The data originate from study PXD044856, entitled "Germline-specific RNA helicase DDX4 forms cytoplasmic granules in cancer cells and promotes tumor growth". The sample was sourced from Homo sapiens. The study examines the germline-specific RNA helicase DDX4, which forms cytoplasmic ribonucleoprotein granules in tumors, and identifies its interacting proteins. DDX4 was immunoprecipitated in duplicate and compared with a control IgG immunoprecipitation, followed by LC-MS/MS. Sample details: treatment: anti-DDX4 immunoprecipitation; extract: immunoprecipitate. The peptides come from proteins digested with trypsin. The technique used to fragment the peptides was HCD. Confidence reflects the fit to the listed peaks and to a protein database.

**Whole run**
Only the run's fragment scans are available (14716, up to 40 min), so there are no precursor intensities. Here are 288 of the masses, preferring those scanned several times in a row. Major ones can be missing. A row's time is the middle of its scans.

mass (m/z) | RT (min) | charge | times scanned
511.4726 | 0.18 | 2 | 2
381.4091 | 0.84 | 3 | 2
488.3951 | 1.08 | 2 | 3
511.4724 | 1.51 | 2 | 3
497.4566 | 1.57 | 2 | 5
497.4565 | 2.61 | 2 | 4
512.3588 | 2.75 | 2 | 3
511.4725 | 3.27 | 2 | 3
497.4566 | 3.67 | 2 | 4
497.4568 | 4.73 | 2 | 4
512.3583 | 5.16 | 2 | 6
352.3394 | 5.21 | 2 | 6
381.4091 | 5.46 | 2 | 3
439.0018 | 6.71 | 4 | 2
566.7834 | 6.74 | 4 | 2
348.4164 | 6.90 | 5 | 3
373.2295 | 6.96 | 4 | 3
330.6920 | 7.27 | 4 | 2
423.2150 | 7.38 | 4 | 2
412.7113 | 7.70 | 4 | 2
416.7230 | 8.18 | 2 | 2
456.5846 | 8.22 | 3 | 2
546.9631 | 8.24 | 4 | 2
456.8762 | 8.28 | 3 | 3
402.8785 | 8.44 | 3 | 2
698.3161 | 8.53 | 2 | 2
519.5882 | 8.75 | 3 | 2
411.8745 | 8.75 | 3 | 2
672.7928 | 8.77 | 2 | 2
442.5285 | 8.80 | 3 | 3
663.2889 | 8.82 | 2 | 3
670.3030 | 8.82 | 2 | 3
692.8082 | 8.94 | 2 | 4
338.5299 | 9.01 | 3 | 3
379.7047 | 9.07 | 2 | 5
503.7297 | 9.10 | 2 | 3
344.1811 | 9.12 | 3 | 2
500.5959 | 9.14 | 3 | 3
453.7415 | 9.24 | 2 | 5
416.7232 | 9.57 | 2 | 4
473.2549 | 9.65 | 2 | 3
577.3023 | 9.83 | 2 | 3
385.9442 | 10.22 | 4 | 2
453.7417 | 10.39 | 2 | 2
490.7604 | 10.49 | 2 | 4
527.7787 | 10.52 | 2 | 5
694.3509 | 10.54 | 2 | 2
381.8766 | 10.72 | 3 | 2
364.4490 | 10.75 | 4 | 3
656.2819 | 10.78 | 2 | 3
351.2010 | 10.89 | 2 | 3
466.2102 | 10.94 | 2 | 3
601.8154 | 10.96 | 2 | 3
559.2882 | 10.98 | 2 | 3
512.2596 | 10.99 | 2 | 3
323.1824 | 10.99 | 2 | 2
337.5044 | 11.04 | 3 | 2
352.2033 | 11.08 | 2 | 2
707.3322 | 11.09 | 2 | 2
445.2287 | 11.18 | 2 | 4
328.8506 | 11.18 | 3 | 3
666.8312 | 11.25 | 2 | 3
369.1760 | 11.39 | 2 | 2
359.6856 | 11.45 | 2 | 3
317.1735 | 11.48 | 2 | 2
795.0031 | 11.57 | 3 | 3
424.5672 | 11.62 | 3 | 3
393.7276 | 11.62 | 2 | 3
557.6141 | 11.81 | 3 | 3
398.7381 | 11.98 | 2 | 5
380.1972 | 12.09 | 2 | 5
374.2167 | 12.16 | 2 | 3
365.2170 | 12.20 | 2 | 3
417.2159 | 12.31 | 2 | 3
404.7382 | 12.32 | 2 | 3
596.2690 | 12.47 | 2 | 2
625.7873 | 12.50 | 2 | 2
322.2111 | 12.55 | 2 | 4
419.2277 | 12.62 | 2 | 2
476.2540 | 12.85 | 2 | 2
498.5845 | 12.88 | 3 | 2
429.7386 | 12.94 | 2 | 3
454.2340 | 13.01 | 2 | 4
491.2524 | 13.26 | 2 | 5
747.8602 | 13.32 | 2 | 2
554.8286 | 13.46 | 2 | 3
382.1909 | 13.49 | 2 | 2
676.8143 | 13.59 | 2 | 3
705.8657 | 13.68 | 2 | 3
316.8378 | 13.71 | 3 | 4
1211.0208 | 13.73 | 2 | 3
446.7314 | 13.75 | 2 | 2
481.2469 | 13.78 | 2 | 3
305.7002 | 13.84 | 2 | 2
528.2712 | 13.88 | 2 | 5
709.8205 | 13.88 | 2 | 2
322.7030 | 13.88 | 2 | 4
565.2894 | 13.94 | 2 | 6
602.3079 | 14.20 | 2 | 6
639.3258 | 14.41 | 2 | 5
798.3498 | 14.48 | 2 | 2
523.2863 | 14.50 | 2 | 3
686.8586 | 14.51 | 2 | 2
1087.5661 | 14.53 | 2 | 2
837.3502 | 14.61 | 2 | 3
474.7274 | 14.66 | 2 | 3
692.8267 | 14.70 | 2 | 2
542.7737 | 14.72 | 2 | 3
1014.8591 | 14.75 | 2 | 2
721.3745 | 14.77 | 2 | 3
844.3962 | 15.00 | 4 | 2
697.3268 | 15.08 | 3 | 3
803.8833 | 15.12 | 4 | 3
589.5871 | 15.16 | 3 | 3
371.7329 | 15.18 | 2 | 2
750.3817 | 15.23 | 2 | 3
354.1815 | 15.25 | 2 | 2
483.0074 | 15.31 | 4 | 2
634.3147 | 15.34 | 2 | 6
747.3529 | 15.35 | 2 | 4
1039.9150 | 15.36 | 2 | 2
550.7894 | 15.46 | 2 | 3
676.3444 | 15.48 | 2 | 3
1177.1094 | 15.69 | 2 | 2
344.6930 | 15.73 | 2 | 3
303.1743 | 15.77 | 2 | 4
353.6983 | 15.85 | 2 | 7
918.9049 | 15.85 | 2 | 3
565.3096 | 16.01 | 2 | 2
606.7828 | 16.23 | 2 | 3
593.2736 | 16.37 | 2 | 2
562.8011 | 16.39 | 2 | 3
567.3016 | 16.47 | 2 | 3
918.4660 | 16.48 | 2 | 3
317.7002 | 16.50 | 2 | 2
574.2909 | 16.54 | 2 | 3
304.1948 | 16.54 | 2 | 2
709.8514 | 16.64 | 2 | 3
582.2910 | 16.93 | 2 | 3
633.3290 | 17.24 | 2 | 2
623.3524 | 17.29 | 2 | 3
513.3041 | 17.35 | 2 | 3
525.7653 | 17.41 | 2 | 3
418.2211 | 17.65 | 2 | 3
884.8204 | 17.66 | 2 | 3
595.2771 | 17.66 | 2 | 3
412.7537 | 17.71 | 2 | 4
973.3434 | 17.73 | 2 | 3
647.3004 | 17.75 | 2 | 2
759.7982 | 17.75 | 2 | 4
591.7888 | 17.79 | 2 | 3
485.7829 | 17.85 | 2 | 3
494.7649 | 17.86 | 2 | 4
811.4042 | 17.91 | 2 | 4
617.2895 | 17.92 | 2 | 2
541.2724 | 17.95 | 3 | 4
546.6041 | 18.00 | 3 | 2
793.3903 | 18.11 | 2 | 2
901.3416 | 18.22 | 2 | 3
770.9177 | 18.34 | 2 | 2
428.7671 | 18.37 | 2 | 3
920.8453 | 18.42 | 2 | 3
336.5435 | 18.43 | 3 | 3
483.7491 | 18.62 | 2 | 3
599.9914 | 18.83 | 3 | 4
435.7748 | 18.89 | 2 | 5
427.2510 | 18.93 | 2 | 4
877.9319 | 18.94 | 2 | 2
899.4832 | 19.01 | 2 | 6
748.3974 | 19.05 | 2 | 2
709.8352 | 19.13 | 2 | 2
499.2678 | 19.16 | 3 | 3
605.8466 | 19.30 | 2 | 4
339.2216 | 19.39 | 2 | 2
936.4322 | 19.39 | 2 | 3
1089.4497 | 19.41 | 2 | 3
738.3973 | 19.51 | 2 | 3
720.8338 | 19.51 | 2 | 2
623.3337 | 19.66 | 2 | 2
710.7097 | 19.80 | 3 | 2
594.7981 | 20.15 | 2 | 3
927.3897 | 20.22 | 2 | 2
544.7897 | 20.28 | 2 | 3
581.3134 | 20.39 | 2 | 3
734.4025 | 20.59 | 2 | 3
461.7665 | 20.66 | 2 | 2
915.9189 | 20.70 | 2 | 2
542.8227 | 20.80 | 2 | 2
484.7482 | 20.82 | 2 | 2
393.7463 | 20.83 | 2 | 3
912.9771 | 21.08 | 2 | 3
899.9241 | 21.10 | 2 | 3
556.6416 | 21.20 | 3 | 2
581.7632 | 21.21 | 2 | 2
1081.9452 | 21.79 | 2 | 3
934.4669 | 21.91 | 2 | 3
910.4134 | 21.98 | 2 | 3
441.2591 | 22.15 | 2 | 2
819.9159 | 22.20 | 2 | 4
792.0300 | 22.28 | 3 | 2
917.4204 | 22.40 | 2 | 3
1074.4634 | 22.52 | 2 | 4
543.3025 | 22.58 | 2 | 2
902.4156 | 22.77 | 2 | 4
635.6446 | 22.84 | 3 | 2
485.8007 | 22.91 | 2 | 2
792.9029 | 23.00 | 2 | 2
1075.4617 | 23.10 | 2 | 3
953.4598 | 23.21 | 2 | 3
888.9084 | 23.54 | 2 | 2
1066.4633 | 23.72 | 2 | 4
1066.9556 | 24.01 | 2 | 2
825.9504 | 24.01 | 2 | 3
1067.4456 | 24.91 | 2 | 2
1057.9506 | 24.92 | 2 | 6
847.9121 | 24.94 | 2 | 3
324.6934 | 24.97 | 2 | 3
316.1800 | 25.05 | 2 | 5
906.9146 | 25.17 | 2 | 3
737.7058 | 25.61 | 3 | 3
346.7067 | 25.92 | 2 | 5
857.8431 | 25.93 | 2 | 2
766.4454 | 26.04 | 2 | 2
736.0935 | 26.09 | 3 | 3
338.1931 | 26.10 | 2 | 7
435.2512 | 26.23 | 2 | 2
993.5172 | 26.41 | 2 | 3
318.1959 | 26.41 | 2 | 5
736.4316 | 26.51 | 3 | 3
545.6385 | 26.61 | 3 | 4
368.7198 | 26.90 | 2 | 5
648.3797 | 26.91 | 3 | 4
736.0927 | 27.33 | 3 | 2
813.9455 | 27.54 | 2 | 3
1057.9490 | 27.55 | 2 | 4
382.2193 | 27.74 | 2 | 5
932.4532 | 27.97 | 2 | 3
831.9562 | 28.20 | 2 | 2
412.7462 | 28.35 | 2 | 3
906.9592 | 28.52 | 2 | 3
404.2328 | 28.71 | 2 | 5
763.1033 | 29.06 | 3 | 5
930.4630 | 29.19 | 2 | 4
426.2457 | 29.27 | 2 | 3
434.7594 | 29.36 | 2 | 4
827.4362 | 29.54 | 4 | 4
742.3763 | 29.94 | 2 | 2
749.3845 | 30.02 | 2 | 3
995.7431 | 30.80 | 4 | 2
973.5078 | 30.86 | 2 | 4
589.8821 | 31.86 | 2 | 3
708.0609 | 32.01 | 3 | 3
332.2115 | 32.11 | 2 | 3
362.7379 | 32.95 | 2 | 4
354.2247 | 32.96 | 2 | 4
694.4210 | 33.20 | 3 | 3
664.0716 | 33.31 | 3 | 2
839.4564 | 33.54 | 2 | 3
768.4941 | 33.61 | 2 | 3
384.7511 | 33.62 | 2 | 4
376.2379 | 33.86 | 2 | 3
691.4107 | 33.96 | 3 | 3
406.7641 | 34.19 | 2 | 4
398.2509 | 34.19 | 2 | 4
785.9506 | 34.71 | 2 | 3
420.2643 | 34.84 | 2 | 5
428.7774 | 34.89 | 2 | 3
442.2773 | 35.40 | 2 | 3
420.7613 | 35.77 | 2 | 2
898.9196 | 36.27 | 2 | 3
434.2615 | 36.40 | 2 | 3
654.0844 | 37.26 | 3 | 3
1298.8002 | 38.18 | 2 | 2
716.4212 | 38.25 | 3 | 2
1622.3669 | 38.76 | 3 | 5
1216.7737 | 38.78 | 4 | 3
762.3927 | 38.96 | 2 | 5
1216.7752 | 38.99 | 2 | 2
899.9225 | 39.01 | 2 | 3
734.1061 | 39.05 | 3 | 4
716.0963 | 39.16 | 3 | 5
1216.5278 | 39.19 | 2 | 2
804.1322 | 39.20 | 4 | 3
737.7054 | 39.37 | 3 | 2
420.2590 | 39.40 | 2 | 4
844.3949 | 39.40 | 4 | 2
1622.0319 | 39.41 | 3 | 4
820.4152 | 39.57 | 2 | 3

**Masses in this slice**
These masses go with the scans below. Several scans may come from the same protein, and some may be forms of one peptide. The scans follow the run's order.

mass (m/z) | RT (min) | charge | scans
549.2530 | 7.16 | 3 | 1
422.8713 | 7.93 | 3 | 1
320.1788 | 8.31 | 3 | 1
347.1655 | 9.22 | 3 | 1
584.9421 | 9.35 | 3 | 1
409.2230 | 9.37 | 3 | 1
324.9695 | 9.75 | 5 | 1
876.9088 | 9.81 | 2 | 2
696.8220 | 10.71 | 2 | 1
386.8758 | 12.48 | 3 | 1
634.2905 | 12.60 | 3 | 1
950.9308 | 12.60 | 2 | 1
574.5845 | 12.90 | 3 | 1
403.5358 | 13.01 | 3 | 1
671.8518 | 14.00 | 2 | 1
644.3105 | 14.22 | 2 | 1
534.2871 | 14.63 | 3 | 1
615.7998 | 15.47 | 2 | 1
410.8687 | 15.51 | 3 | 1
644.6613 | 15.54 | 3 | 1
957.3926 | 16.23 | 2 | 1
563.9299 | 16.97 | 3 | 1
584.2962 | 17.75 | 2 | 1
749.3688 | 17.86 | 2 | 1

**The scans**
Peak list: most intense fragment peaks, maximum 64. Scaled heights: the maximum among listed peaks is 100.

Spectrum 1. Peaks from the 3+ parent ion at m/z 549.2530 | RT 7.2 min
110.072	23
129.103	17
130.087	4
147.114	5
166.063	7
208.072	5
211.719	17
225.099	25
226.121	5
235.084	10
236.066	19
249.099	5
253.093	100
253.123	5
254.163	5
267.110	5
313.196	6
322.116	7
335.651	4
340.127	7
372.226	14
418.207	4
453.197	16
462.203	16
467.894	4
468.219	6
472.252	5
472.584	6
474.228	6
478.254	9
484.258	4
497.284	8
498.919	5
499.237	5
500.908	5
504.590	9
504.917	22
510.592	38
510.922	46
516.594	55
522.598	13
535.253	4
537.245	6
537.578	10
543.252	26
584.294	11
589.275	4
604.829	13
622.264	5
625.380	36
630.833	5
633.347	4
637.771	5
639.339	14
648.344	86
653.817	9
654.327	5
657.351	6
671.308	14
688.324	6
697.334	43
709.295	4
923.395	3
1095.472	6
Peak labels:
immonium H: 110.072
y1-H2O: 129.103
y1-NH3: 130.087
y1: 147.114
a2: 225.099
internal PQ: 226.121
b2-H2O: 235.084
b2: 253.093
internal RP: 254.163
y5(2+): 313.196
b3-H2O: 322.116
b6(2+): 335.651
b3: 340.127
y3: 372.226
internal SSSR: 418.207
b9-H3PO4(2+): 462.203
prec-H3PO4(3+): 516.594
prec-H2O(3+): 543.252
y11-H3PO4(2+): 604.829
y5: 625.380
b11(2+): 637.771
y12-H3PO4(2+): 648.344
y11(2+): 653.817
y12-H2O(2+): 688.324
y12(2+): 697.334
b9-H3PO4: 923.395
Peptide: DHSSSRPSS(ph)PRPQK
Probability: 80%
Lower-ranked matches: other (prob. 20%)
Source protein: BTB/POZ domain-containing protein 10 (BTBD10, Q9BSF8), if the peptide is right

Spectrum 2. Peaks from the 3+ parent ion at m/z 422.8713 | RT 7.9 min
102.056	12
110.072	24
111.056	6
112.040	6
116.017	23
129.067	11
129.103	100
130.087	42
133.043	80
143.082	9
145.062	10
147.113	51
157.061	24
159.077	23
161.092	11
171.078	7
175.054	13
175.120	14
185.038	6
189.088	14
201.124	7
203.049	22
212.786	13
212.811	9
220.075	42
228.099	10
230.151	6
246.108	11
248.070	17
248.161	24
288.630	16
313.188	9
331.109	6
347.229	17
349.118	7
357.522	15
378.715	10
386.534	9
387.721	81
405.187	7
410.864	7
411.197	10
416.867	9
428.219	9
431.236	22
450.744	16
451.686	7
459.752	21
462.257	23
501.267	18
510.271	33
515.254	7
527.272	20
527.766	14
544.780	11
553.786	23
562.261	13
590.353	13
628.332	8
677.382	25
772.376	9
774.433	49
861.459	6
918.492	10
Peak labels:
y1-H2O: 129.103
y1-NH3: 130.087
a1: 133.043
internal GS: 145.062
y1: 147.113
internal TG: 159.077
internal ST-CO: 161.092
internal ST-H2O: 171.078
internal ST: 189.088
internal VT: 201.124
a2: 220.075
internal STG-H2O: 228.099
y2-H2O: 230.151
internal STG: 246.108
b2: 248.070
y2: 248.161
internal PSK: 313.188
b3-H2O: 331.109
y3: 347.229
b3: 349.118
y7-H2O(2+): 378.715
y7(2+): 387.721
prec-H2O(3+): 416.867
y8(2+): 431.236
y9-H2O(2+): 450.744
b9-H2O(2+): 451.686
y9(2+): 459.752
y4: 462.257
y10-H2O(2+): 501.267
y10(2+): 510.271
y11-H2O(2+): 544.780
y11(2+): 553.786
y5: 590.353
internal PSKDVT: 628.332
y6: 677.382
y7: 774.433
y8: 861.459
y9: 918.492
Peptide: C(cam)STGSPSKDVTK
Probability: 99%
Source protein: Centrosomal protein of 170 kDa (CEP170, Q5SW79)

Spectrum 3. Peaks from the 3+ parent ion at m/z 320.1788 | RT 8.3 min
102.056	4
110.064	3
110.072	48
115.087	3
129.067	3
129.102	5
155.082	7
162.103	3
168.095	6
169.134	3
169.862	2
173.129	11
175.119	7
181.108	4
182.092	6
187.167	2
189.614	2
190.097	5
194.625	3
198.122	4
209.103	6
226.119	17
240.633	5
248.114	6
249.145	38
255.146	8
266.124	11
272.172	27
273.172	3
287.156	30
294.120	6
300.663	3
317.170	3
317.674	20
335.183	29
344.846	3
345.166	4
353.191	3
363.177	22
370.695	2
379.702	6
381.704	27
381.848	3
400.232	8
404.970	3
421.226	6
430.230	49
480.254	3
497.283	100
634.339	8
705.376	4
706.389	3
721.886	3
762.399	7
Peak labels:
immonium H: 110.072
internal GA: 129.067
internal PG: 155.082
a2: 169.134
y1: 175.119
internal AH-CO: 181.108
internal PQ-CO: 198.122
internal AH: 209.103
internal PQ: 226.119
y4-NH3(2+): 240.633
y4(2+): 249.145
y2-NH3: 255.146
internal GAH: 266.124
y2: 272.172
y8(3+): 287.156
y5(2+): 317.674
y6(2+): 353.191
internal HPQ: 363.177
y7(2+): 381.704
y3: 400.232
y8(2+): 430.230
y4-NH3: 480.254
y4: 497.283
y5: 634.339
y6: 705.376
y7: 762.399
Peptide: VPGAHPQPR
Probability: 99%
Source protein: Pericentrin (PCNT, O95613)

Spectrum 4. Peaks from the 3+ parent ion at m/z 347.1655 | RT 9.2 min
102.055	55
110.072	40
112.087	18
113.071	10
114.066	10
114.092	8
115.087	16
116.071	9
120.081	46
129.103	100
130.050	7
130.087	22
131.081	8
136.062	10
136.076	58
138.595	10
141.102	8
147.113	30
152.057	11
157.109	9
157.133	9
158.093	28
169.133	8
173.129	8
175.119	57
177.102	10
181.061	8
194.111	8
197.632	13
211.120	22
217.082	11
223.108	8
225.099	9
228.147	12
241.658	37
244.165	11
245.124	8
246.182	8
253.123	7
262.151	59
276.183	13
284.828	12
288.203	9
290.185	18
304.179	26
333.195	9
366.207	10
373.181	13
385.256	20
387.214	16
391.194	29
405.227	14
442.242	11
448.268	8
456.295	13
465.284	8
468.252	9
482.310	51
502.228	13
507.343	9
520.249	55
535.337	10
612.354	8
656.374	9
Peak labels:
immonium E: 102.055
immonium R-NH3: 112.087
immonium F: 120.081
y1-H2O: 157.109
y1-NH3: 158.093
y1: 175.119
b3-H2O(2+): 194.111
y2-NH3: 245.124
y2: 262.151
a2: 276.183
b2: 304.179
y3-H2O: 373.181
b3-H2O: 387.214
y3: 391.194
b3: 405.227
y4-H2O: 502.228
b4: 520.249
Peptide: RFTDEESR
Probability: 99%
Source protein: Bcl-2-associated transcription factor 1 (BCLAF1, Q9NYF8)

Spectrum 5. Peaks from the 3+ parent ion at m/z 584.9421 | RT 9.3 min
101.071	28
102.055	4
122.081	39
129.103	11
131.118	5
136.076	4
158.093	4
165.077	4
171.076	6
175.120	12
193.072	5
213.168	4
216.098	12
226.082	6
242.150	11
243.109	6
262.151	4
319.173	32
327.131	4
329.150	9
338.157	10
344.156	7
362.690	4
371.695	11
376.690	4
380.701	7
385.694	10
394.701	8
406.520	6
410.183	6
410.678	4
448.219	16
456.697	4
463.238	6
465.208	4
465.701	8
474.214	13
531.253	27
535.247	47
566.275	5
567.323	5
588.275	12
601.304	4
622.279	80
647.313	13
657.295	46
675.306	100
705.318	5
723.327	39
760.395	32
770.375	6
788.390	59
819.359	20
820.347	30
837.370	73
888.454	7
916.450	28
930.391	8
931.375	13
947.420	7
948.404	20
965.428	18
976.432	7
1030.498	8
Peak labels:
immonium Q: 101.071
immonium E: 102.055
b3(2+): 158.093
y1: 175.120
y4-NH3(2+): 216.098
internal LQ: 242.150
internal QN: 243.109
y2: 262.151
y3: 319.173
b7-H2O(2+): 329.150
b7(2+): 338.157
internal QNT: 344.156
b8-H2O(2+): 385.694
b8(2+): 394.701
y8-H2O(2+): 410.183
y8-NH3(2+): 410.678
y4: 448.219
y9-H2O(2+): 474.214
b5: 531.253
y5: 535.247
b11(2+): 566.275
b6: 588.275
y6: 622.279
a7: 647.313
b7-H2O: 657.295
b7: 675.306
y7-H2O: 705.318
y7: 723.327
a8: 760.395
b8-H2O: 770.375
b8: 788.390
y8-H2O: 819.359
y8-NH3: 820.347
y8: 837.370
a9: 888.454
b9: 916.450
y9-H2O: 947.420
y9-NH3: 948.404
y9: 965.428
b10: 1030.498
Peptide: GRTTDGSLQNTSSEGSR
Probability: 99%
Source protein: Isoform 1 of Fragile X messenger ribonucleoprotein 1 (FMR1, Q06787-2)

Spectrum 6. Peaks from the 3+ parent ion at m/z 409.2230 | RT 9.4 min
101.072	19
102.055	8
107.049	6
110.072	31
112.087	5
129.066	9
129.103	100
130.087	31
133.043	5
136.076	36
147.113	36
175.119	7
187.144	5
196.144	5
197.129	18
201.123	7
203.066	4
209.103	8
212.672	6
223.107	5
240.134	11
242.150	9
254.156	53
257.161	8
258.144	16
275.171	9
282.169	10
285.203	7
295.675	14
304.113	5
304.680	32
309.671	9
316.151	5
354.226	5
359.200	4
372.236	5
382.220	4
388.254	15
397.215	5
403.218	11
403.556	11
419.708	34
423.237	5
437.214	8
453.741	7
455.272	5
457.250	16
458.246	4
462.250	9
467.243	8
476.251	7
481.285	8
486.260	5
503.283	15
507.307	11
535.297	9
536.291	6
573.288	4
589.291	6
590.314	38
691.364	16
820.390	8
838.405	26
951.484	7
Peak labels:
immonium Q: 101.072
immonium R-NH3: 112.087
y1-H2O: 129.103
y1-NH3: 130.087
immonium Y: 136.076
y1: 147.113
internal SD: 203.066
internal LQ: 242.150
y2-H2O: 257.161
y2-NH3: 258.144
y2: 275.171
b2: 285.203
internal TSD: 304.113
b5-H2O(2+): 309.671
internal SDL: 316.151
b3-H2O: 354.226
b3: 372.236
y3: 388.254
prec-H2O(3+): 403.218
prec-H2O(3+) M+1: 403.556
b7(2+): 419.708
b8-H2O(2+): 467.243
b8(2+): 476.251
y4-NH3: 486.260
y4: 503.283
a4: 507.307
b4: 535.297
y5-NH3: 573.288
y5: 590.314
y6: 691.364
b7-H2O: 820.390
b7: 838.405
b8: 951.484
Peptide: RKSYTSDLQK
Probability: 99%
Source protein: LIM domain only protein 7 (LMO7, Q8WWI1)

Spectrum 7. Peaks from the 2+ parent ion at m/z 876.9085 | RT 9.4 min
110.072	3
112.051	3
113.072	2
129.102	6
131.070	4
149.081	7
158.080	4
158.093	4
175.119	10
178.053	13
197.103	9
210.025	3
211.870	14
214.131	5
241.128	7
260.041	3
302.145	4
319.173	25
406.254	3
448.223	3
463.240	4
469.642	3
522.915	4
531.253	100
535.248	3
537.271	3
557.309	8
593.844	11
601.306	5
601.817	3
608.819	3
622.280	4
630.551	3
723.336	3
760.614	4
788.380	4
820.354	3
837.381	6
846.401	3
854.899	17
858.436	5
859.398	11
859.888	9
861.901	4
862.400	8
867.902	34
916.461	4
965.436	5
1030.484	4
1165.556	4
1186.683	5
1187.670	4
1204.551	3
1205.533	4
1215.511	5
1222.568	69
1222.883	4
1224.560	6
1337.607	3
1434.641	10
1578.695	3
The same neutral mass as scan 5, at another charge and at about the same time. Recurring here: that scan's y1, y3, y4, y5, y6, y7, y8 and y9.
Peak labels:
y1-NH3: 158.093
y1: 175.119
b2-NH3: 197.103
b2: 214.131
y3-NH3: 302.145
y3: 319.173
y4: 448.223
b5: 531.253
y5: 535.248
y6: 622.280
y7: 723.336
b8: 788.380
y8-NH3: 820.354
y8: 837.381
prec-H2O(2+): 867.902
b9: 916.461
y9: 965.436
b10: 1030.484
y11: 1165.556
y12-H2O: 1204.551
y12-NH3: 1205.533
y12: 1222.568
y13: 1337.607
b14: 1434.641
b16: 1578.695
Peptide: GRTTDGSLQNTSSEGSR
Probability: 99%
Source protein: Isoform 1 of Fragile X messenger ribonucleoprotein 1 (FMR1, Q06787-2)

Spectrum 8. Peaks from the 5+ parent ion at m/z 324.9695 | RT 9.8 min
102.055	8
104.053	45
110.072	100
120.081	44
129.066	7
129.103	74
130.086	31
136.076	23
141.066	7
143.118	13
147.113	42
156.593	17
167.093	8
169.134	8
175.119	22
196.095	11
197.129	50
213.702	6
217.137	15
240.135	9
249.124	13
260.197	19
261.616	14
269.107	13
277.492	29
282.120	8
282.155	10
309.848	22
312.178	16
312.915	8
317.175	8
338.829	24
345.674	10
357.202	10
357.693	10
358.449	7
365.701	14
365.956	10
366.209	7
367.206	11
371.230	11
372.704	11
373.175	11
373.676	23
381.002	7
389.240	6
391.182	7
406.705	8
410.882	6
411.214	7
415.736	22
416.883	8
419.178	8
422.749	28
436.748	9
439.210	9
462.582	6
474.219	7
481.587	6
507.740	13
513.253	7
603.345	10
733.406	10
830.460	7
Peak labels:
immonium E: 102.055
immonium M: 104.053
immonium H: 110.072
y1-H2O: 129.103
y1-NH3: 130.086
y1: 147.113
y2: 260.197
y7(3+): 277.492
internal HSG: 282.120
y6(2+): 367.206
y3-H2O: 371.230
y3: 389.240
y7(2+): 415.736
y11(3+): 416.883
internal HSGH: 419.178
internal SEKE: 474.219
y6: 733.406
y7: 830.460
Peptide: QLMHSGHPSEKEIK
Probability: 90%
Source protein: Spectrin beta chain, non-erythrocytic 1 (SPTBN1, Q01082)

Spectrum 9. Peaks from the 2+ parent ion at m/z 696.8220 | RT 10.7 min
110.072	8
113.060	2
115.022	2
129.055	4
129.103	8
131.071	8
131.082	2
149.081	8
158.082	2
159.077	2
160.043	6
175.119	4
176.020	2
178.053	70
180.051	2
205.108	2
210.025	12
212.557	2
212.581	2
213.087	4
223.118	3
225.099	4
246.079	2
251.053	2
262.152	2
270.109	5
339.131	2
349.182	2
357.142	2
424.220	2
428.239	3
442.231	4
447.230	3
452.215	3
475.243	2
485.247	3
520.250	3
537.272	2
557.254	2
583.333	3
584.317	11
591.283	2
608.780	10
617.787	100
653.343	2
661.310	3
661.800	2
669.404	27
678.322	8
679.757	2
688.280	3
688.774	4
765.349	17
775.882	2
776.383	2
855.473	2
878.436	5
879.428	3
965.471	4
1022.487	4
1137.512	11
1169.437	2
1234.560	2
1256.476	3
Peak labels:
a2: 131.082
b2: 159.077
y1: 175.119
internal PN(deam): 213.087
y2: 262.152
internal PN(deam)G: 270.109
y3: 349.182
internal SPN(deam)G: 357.142
y5: 520.250
internal PN(deam)GSIS: 557.254
y6: 591.283
y13-H2O(2+): 608.780
y13(2+): 617.787
y14(2+): 661.310
y7: 678.322
y8: 765.349
y9: 878.436
y10: 965.471
y11: 1022.487
y12: 1137.512
y13: 1234.560
Peptide: ASPN(deam)GSISSAGNSSR
Probability: 99%
Source protein: BTB/POZ domain-containing protein 10 (BTBD10, Q9BSF8)

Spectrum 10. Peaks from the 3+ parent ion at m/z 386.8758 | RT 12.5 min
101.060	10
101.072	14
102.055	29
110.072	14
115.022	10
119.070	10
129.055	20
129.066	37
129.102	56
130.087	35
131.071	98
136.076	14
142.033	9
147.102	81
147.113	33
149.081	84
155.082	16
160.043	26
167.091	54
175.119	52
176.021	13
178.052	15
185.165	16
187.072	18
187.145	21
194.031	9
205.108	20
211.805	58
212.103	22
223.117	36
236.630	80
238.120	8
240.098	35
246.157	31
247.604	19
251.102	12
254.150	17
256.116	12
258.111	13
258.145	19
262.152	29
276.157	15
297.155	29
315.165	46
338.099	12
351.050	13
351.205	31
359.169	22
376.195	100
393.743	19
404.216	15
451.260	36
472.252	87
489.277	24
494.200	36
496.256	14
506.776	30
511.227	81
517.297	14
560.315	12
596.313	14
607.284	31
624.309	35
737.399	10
Peak labels:
immonium Q: 101.072
a1: 102.055
y1-H2O: 129.102
y1-NH3: 130.087
y1: 147.113
b2-H2O: 240.098
b4-H2O(2+): 256.116
b2: 258.111
y2-H2O: 258.145
y2: 276.157
y6(2+): 393.743
y3: 404.216
y7(2+): 451.260
y8-NH3(2+): 506.776
b4-H2O: 511.227
y4: 517.297
b5-H2O: 624.309
b6-H2O: 737.399
Peptide: EQDRLLQEK
Probability: 99%
Source protein: LIM domain only protein 7 (LMO7, Q8WWI1)

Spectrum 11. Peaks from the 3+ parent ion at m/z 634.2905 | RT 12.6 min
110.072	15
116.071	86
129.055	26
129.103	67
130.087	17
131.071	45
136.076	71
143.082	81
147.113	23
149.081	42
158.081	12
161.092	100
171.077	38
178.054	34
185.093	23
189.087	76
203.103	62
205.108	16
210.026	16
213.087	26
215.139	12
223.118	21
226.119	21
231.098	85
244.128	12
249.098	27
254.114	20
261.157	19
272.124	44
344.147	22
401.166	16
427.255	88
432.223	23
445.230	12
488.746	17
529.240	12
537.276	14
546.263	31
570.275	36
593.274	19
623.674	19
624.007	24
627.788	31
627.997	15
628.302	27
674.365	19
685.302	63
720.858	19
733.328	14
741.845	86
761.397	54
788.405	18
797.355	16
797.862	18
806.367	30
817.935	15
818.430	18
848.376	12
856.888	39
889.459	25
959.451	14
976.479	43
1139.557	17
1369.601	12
Peak labels:
y1-H2O: 129.103
y1-NH3: 130.087
immonium Y: 136.076
y1: 147.113
a2: 161.092
b2-H2O: 171.077
internal TT-H2O: 185.093
b2: 189.087
internal TT: 203.103
internal TE-H2O: 213.087
internal TE: 231.098
y2-NH3: 244.128
y2: 261.157
b3-H2O: 272.124
internal LDD: 344.147
b4-H2O: 401.166
y4: 432.223
y8(2+): 445.230
y9(2+): 488.746
y5-NH3: 529.240
y5: 546.263
y10(2+): 570.275
y11(2+): 627.788
y6: 674.365
y12(2+): 685.302
y13-NH3(2+): 733.328
y13(2+): 741.845
y7: 788.405
y14-H2O(2+): 797.355
y14-NH3(2+): 797.862
y14(2+): 806.367
y15-NH3(2+): 848.376
y15(2+): 856.888
y8: 889.459
y9-NH3: 959.451
y9: 976.479
y10: 1139.557
y12: 1369.601
Peptide: STTELDDYSTNKNGNNK
Probability: 99%
Source protein: LIM domain only protein 7 (LMO7, Q8WWI1)

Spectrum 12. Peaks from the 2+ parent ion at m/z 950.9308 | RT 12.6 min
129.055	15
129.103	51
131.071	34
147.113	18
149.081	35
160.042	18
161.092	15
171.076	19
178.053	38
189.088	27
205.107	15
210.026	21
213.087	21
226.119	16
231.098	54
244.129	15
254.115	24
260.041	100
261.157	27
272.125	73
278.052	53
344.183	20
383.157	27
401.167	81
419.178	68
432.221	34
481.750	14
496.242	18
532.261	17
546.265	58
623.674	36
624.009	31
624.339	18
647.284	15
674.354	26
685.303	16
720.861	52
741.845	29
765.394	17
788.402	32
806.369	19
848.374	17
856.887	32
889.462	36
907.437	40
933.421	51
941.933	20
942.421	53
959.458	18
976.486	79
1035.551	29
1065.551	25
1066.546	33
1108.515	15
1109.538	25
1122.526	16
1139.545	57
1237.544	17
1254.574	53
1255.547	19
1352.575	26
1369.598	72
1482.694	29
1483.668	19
Same neutral mass as scan 11, in a different charge state and at about the same time. Shared peaks include that scan's y7, y9, y10, y12, y12(2+), y13(2+), y14(2+) and y15(2+).
Peak labels:
y1-H2O: 129.103
y1: 147.113
a2: 161.092
b2-H2O: 171.076
b2: 189.088
internal TE-H2O: 213.087
internal TE: 231.098
y2-NH3: 244.129
y2: 261.157
b3-H2O: 272.125
internal TEL: 344.183
b4-H2O: 401.167
b4: 419.178
y4: 432.221
b5: 532.261
y5: 546.265
b6: 647.284
y6: 674.354
y12(2+): 685.303
y13(2+): 741.845
y7: 788.402
y14(2+): 806.369
y15-NH3(2+): 848.374
y15(2+): 856.887
prec-H2O(2+): 941.933
prec-NH3(2+): 942.421
y9-NH3: 959.458
y9: 976.486
y10-NH3: 1122.526
y10: 1139.545
y11-NH3: 1237.544
y11: 1254.574
y12-NH3: 1352.575
y12: 1369.598
y13: 1482.694
Peptide: STTELDDYSTNKNGNNK
Probability: 99%
Source protein: LIM domain only protein 7 (LMO7, Q8WWI1)

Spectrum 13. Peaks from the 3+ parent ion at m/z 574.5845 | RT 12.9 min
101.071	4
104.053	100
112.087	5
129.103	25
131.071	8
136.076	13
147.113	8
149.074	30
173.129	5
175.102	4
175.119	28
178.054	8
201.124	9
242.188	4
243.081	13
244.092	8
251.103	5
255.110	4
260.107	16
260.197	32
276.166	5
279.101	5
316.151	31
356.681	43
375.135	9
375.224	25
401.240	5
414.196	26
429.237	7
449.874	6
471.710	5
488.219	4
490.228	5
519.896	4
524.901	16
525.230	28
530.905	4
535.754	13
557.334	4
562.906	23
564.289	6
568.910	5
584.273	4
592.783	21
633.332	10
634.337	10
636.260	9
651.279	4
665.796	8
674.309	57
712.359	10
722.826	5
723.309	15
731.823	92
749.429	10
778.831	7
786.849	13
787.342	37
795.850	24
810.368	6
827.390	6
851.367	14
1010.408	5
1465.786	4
Peak labels:
immonium Q: 101.071
immonium M: 104.053
immonium R-NH3: 112.087
immonium Y: 136.076
y1: 175.119
b2-NH3: 243.081
internal QD: 244.092
internal SY: 251.103
b2: 260.107
y5(2+): 356.681
b3: 375.135
y6(2+): 414.196
y10(3+): 449.874
y7(2+): 471.710
y11(3+): 488.219
y12(3+): 530.905
y8(2+): 535.754
y4-NH3: 564.289
prec-NH3(3+): 568.910
y9-NH3(2+): 584.273
y9(2+): 592.783
y10-NH3(2+): 665.796
y10(2+): 674.309
y5: 712.359
y11-H2O(2+): 722.826
y11-NH3(2+): 723.309
y11(2+): 731.823
y12-H2O(2+): 786.849
y12-NH3(2+): 787.342
y12(2+): 795.850
y6-NH3: 810.368
y6: 827.390
Peptide: MQDYNKDDMSYRR
Probability: 99%
Source protein: LIM domain only protein 7 (LMO7, Q8WWI1)

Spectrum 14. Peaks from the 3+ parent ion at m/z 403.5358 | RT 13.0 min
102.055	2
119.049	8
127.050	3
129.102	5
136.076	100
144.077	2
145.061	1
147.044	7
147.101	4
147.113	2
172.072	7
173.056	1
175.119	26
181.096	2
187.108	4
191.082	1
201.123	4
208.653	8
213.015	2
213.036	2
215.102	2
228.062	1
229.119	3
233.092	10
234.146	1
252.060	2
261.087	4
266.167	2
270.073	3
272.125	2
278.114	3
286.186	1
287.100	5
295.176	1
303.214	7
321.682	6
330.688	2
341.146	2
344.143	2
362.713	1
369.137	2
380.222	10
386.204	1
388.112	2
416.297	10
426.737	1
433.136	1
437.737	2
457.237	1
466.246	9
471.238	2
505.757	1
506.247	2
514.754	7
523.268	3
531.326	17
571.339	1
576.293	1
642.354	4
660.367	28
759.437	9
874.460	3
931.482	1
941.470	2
Peak labels:
immonium E: 102.055
immonium Y: 136.076
internal NG-CO: 144.077
internal GD-CO: 145.061
internal NG: 172.072
internal GD: 173.056
y1: 175.119
internal DV-CO: 187.108
internal VE-CO: 201.123
y3(2+): 208.653
internal DV: 215.102
internal VE: 229.119
b2-NH3: 261.087
y4(2+): 266.167
internal GDV: 272.125
b2: 278.114
y2-NH3: 286.186
internal NGD: 287.100
y2: 303.214
y5-H2O(2+): 321.682
y5(2+): 330.688
y6(2+): 380.222
y3: 416.297
b4-NH3: 433.136
y7(2+): 437.737
y8-H2O(2+): 457.237
y8(2+): 466.246
y9-NH3(2+): 514.754
y9(2+): 523.268
y4: 531.326
y5-H2O: 642.354
y5: 660.367
y6: 759.437
y7: 874.460
y8: 931.482
Peptide: YNGDVEDIKR
Probability: 99%
Source protein: LIM domain only protein 7 (LMO7, Q8WWI1)

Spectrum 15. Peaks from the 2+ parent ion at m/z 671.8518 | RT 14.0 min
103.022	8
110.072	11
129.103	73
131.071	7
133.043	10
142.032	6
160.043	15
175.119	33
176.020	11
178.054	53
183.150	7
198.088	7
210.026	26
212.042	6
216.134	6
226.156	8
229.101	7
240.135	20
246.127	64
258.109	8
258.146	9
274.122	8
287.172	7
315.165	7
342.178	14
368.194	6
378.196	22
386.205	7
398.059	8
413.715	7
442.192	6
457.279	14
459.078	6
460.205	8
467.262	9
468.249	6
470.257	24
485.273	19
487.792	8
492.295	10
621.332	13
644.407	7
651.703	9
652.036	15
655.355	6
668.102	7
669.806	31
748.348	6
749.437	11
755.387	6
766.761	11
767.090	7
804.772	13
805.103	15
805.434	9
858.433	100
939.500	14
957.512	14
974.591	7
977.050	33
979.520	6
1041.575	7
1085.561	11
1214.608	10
Peak labels:
y1: 175.119
b2-H2O: 240.135
internal GAE: 258.109
b2: 258.146
b3-H2O: 368.194
b3: 386.205
internal PSGAE: 442.192
a4: 457.279
b4-H2O: 467.262
b4-NH3: 468.249
b4: 485.273
y8: 858.433
y9-H2O: 939.500
y10: 1085.561
y11: 1214.608
Peptide: KEQVPSGAELER
Probability: 90%
Source protein: LIM domain only protein 7 (LMO7, Q8WWI1)

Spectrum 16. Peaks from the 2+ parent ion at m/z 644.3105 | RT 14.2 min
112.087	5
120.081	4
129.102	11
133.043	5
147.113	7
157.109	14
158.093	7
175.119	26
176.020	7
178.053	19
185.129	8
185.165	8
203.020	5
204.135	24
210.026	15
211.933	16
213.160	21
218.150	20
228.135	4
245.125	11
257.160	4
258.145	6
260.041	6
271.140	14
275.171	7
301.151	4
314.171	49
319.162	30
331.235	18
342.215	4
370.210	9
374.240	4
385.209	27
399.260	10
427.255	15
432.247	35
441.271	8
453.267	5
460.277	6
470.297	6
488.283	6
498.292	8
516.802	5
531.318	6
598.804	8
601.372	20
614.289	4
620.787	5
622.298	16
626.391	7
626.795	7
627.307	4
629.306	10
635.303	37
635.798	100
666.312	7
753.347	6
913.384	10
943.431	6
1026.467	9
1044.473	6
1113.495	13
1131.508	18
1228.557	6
Peak labels:
immonium R-NH3: 112.087
immonium F: 120.081
immonium C(cam): 133.043
y1-H2O: 157.109
y1-NH3: 158.093
y1: 175.119
y2-NH3: 245.125
y5: 622.298
prec-H2O(2+): 635.303
prec-NH3(2+): 635.798
b6: 666.312
b7: 753.347
b8: 913.384
y8: 943.431
b9: 1026.467
y9: 1044.473
b10: 1113.495
y10: 1131.508
Peptide: RSTSSFSC(cam)LSR
Probability: 99%
Source protein: Keratin, type II cytoskeletal 2 epidermal (KRT2, P35908) (or a close relative), a common contaminant

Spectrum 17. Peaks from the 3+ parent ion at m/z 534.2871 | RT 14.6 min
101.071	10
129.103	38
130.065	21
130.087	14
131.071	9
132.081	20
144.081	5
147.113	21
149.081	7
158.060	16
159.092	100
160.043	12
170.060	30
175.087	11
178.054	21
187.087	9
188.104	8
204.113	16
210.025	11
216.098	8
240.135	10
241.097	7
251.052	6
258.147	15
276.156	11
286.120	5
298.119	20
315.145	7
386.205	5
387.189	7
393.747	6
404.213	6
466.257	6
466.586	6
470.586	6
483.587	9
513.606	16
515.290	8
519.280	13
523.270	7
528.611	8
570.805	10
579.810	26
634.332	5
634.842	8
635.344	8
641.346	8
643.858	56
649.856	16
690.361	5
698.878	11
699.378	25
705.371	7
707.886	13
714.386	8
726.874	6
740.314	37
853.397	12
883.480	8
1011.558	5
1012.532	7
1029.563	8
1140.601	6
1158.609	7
Against scan 10, the neutral mass is about 442.23 Da heavier. Recurring here: that scan's y1, y2, y3 and y6(2+).
Peak labels:
immonium Q: 101.071
y1-H2O: 129.103
y1-NH3: 130.087
y1: 147.113
immonium W: 159.092
y2-H2O: 258.147
y2: 276.156
b2-NH3: 298.119
b2: 315.145
y3-H2O: 386.205
y3-NH3: 387.189
y6(2+): 393.747
y3: 404.213
y8(2+): 515.290
prec-NH3(3+): 528.611
y9-H2O(2+): 570.805
y9(2+): 579.810
y10-NH3(2+): 635.344
y10(2+): 643.858
y11-H2O(2+): 698.878
y11-NH3(2+): 699.378
y11(2+): 707.886
y8-H2O: 1011.558
y8-NH3: 1012.532
y8: 1029.563
y9-H2O: 1140.601
y9: 1158.609
Peptide: WQKEQDRLLQEK
Probability: 99%
Source protein: LIM domain only protein 7 (LMO7, Q8WWI1)

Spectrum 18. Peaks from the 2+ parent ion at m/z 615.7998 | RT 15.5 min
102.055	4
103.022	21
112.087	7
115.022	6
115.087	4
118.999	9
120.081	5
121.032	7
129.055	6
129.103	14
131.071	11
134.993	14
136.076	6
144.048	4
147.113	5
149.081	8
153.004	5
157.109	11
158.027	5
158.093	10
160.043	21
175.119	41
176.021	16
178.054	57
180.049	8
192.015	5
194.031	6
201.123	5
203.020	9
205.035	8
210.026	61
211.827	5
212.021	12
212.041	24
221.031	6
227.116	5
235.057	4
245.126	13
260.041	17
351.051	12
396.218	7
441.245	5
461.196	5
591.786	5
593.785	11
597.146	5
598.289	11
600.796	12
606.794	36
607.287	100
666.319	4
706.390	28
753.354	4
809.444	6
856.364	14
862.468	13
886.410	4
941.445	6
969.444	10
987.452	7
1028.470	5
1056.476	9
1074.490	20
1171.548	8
Against scan 16, this peptide measures about 57.02 Da lighter. The peaks in common include scan 16's b6, b7 and y1. Moved by the same mass: that scan's b8 to 856.364, b9 to 969.444, b10 to 1056.476, y8 to 886.410, y9 to 987.452.
Peak labels:
immonium R-NH3: 112.087
immonium F: 120.081
y1-H2O: 157.109
y1-NH3: 158.093
y1: 175.119
b2-NH3: 227.116
y2-NH3: 245.126
prec-H2O(2+): 606.794
prec-NH3(2+): 607.287
b6: 666.319
b7: 753.354
b8: 856.364
y8: 886.410
b9: 969.444
y9: 987.452
b10: 1056.476
y10: 1074.490
Peptide: RSTSSFSCLSR
Probability: 99%
Source protein: Keratin, type II cytoskeletal 2 epidermal (KRT2, P35908) (or a close relative), a common contaminant

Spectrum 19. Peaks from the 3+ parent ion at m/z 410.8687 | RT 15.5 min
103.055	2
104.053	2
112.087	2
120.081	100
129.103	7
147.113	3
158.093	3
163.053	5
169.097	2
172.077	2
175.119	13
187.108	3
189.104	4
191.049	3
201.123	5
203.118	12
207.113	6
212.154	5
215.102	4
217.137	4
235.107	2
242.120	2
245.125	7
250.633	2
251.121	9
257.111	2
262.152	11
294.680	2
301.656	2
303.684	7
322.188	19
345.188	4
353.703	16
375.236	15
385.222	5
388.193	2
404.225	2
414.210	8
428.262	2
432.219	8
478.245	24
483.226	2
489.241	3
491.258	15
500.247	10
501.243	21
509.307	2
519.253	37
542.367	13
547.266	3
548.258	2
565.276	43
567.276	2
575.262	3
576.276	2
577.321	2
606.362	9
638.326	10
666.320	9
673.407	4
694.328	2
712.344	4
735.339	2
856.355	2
The same neutral mass as scan 18, in a different charge state and at about the same time. The peaks in common include that scan's b6, b8 and y1.
Peak labels:
immonium R-NH3: 112.087
immonium F: 120.081
y1-NH3: 158.093
internal SC-CO: 163.053
y1: 175.119
internal SC: 191.049
internal LS: 201.123
internal SF-CO: 207.113
internal SF: 235.107
y2-NH3: 245.125
b5-H2O(2+): 251.121
y2: 262.152
b3: 345.188
y3: 375.236
a4: 404.225
b4-H2O: 414.210
b4: 432.219
y4: 478.245
a5: 491.258
b5-H2O: 501.243
b5: 519.253
y5-H2O: 547.266
y5: 565.276
a6: 638.326
b6: 666.320
y6-H2O: 694.328
y6: 712.344
b7-H2O: 735.339
b8: 856.355
Peptide: RSTSSFSCLSR
Probability: 99%
Source protein: Keratin, type II cytoskeletal 2 epidermal (KRT2, P35908) (or a close relative), a common contaminant

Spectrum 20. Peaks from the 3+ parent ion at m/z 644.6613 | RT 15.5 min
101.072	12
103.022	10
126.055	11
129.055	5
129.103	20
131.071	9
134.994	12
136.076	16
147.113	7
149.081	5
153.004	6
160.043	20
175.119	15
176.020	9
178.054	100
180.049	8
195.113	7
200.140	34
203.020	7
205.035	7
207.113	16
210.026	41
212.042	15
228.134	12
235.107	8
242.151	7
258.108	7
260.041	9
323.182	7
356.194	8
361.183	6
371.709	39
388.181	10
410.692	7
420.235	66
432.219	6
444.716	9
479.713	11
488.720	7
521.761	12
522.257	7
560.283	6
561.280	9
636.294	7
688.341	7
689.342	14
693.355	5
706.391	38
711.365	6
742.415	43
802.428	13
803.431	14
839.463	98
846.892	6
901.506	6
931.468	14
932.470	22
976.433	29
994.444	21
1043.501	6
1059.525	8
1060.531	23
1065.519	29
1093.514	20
Peak labels:
y1-H2O: 129.103
immonium Y: 136.076
y1: 147.113
a2: 207.113
b2: 235.107
y7(2+): 323.182
y8(2+): 371.709
b7(2+): 410.692
y9(2+): 420.235
b9-H2O(2+): 488.720
b5: 636.294
y8: 742.415
y9: 839.463
b9-H2O: 976.433
b9: 994.444
a10: 1065.519
b10: 1093.514
Peptide: AYMRNPSSSVPPPSAGSVK
Probability: 99%
Source protein: LIM domain only protein 7 (LMO7, Q8WWI1)

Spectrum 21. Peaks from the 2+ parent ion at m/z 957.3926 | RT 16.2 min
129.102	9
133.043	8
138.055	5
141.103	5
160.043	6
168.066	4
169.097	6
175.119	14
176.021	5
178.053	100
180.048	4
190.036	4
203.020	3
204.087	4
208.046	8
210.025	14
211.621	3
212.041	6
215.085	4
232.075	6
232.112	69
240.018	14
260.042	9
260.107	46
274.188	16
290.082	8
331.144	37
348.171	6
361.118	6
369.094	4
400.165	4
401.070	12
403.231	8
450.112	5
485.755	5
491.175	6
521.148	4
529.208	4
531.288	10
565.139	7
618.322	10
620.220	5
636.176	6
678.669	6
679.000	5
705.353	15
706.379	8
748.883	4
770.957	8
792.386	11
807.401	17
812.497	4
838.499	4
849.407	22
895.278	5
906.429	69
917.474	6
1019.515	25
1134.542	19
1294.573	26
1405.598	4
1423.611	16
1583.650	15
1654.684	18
Peak labels:
a1: 133.043
y1: 175.119
internal AC(cam): 232.075
a2: 232.112
b2: 260.107
y2: 274.188
internal C(cam)E: 290.082
b3: 331.144
internal AC(cam)E: 361.118
y3: 403.231
internal C(cam)EC(cam): 450.112
b4: 491.175
internal AC(cam)EC(cam): 521.148
y5: 531.288
internal C(cam)EC(cam)D: 565.139
y6: 618.322
b5: 620.220
y7: 705.353
y8: 792.386
y9: 849.407
b7: 895.278
y10: 906.429
y11: 1019.515
y12: 1134.542
y13: 1294.573
y14-H2O: 1405.598
y14: 1423.611
y15: 1583.650
y16: 1654.684
Peptide: C(cam)VAC(cam)EC(cam)DLGGSSSGAEVR
Probability: 99%
Source protein: LIM domain only protein 7 (LMO7, Q8WWI1)

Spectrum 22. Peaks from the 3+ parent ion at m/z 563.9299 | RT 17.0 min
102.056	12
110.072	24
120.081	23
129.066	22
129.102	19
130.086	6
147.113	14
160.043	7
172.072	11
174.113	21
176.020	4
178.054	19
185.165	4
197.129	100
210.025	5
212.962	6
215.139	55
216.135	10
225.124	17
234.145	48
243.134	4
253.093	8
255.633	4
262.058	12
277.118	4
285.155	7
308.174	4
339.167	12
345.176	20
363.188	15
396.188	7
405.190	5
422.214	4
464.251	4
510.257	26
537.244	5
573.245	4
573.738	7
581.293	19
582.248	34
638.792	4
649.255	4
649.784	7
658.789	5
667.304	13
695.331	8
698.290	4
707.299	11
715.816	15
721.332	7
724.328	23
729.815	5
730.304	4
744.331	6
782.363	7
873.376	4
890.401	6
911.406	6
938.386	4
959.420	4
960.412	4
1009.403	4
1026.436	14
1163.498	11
Peak labels:
a1: 102.056
immonium H: 110.072
immonium F: 120.081
y1-H2O: 129.102
y1-NH3: 130.086
y1: 147.113
internal NG: 172.072
a2: 215.139
y2-H2O: 216.135
b2-H2O: 225.124
y2: 234.145
b2: 243.134
internal HD: 253.093
y4(2+): 255.633
internal FE: 277.118
internal ING: 285.155
internal GIH: 308.174
b3-H2O: 339.167
y3-H2O: 345.176
y3: 363.188
b4-H2O: 396.188
internal NGIH: 422.214
y4: 510.257
y10-H2O(2+): 573.245
y10-NH3(2+): 573.738
y5: 581.293
y10(2+): 582.248
y11(2+): 638.792
y12-NH3(2+): 658.789
y12(2+): 667.304
y6: 695.331
y13-NH3(2+): 715.816
y13(2+): 724.328
y7: 782.363
b8-H2O: 890.401
y8: 911.406
y9-NH3: 1009.403
y9: 1026.436
y10: 1163.498
Peptide: EINGIHDESNAFESK
Probability: 99%
Source protein: LIM domain only protein 7 (LMO7, Q8WWI1)

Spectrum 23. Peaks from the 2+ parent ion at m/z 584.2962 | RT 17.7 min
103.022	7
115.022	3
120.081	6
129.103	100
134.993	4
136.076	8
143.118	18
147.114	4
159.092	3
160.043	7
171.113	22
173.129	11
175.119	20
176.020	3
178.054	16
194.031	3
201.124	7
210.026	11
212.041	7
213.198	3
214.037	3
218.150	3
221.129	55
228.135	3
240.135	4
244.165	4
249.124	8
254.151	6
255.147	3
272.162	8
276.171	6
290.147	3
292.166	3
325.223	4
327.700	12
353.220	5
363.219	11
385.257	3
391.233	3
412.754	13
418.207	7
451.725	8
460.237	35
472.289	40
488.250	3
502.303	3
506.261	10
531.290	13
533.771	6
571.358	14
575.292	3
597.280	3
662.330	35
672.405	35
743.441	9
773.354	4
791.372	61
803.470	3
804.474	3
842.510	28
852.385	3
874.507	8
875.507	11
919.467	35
Peak labels:
immonium F: 120.081
y1: 175.119
a2: 221.129
b2: 249.124
y2: 290.147
y3: 418.207
y7-NH3(2+): 451.725
y7(2+): 460.237
b4-H2O: 488.250
b4: 506.261
y4: 531.290
y8(2+): 533.771
prec-H2O(2+): 575.292
y5: 662.330
y6-H2O: 773.354
y6: 791.372
y7: 919.467
Peptide: TFKEMLQDR
Probability: 99%
Source protein: LIM domain only protein 7 (LMO7, Q8WWI1)

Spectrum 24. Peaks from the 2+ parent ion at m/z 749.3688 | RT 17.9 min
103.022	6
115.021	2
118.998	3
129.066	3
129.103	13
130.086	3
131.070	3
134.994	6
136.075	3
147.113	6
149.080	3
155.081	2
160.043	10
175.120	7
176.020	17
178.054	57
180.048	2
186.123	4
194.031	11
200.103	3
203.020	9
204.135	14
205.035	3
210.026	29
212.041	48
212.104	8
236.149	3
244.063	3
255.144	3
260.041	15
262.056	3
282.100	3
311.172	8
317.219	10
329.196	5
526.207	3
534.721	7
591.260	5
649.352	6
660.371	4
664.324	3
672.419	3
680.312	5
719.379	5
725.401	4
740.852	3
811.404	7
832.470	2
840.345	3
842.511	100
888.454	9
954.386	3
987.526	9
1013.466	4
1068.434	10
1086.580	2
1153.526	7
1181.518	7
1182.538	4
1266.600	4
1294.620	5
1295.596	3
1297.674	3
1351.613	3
Peak labels:
y1-H2O: 129.103
y1-NH3: 130.086
immonium Y: 136.075
y1: 147.113
y2-H2O: 186.123
y2: 204.135
y3: 317.219
b8-NH3(2+): 526.207
b8(2+): 534.721
b9(2+): 591.260
b5: 680.312
prec-NH3(2+): 740.852
b6: 840.345
b7: 954.386
b8: 1068.434
a9: 1153.526
b9: 1181.518
a10: 1266.600
b10: 1294.620
b11: 1351.613
Peptide: RIC(cam)SYC(cam)NNILGK
Probability: 99%
Source protein: LIM domain only protein 7 (LMO7, Q8WWI1)

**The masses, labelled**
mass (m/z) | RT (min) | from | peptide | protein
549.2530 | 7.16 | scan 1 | DHSSSRPSS(ph)PRPQK (uncertain) | BTBD10, if the peptide is right
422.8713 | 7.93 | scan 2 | C(cam)STGSPSKDVTK | CEP170
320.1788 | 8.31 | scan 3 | VPGAHPQPR | PCNT
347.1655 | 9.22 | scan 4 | RFTDEESR | BCLAF1
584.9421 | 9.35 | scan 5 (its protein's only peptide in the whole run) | GRTTDGSLQNTSSEGSR | FMR1 (rests on one peptide)
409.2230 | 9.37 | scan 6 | RKSYTSDLQK | LMO7
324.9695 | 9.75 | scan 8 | QLMHSGHPSEKEIK | SPTBN1
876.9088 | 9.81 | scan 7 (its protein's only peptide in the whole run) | GRTTDGSLQNTSSEGSR | FMR1 (rests on one peptide)
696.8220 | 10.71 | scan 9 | ASPN(deam)GSISSAGNSSR | BTBD10
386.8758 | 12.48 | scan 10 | EQDRLLQEK | LMO7
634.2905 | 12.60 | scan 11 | STTELDDYSTNKNGNNK | LMO7
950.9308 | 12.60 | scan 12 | STTELDDYSTNKNGNNK | LMO7
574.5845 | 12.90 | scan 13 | MQDYNKDDMSYRR | LMO7
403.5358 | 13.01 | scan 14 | YNGDVEDIKR | LMO7
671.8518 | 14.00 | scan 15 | KEQVPSGAELER | LMO7
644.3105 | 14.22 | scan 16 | RSTSSFSC(cam)LSR | KRT2 (or a close relative), a contaminant
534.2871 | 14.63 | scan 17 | WQKEQDRLLQEK | LMO7
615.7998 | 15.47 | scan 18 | RSTSSFSCLSR | KRT2 (or a close relative), a contaminant
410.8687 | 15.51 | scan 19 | RSTSSFSCLSR | KRT2 (or a close relative), a contaminant
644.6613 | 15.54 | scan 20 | AYMRNPSSSVPPPSAGSVK | LMO7
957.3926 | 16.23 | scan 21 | C(cam)VAC(cam)EC(cam)DLGGSSSGAEVR | LMO7
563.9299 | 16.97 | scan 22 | EINGIHDESNAFESK | LMO7
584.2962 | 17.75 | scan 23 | TFKEMLQDR | LMO7
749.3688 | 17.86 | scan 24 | RIC(cam)SYC(cam)NNILGK | LMO7

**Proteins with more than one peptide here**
- Scans 6, 10, 11, 12, 13, 14, 15, 17, 20, 21, 22, 23 and 24: 12 peptides of LIM domain only protein 7 (LMO7, Q8WWI1). These scans cover residues 286-298, 749-758, 780-788, 939-948, 1169-1183, 1237-1248, 1423-1439, 1456-1467, 1557-1575, 1612-1623 and 1643-1660 of its 1683 residues.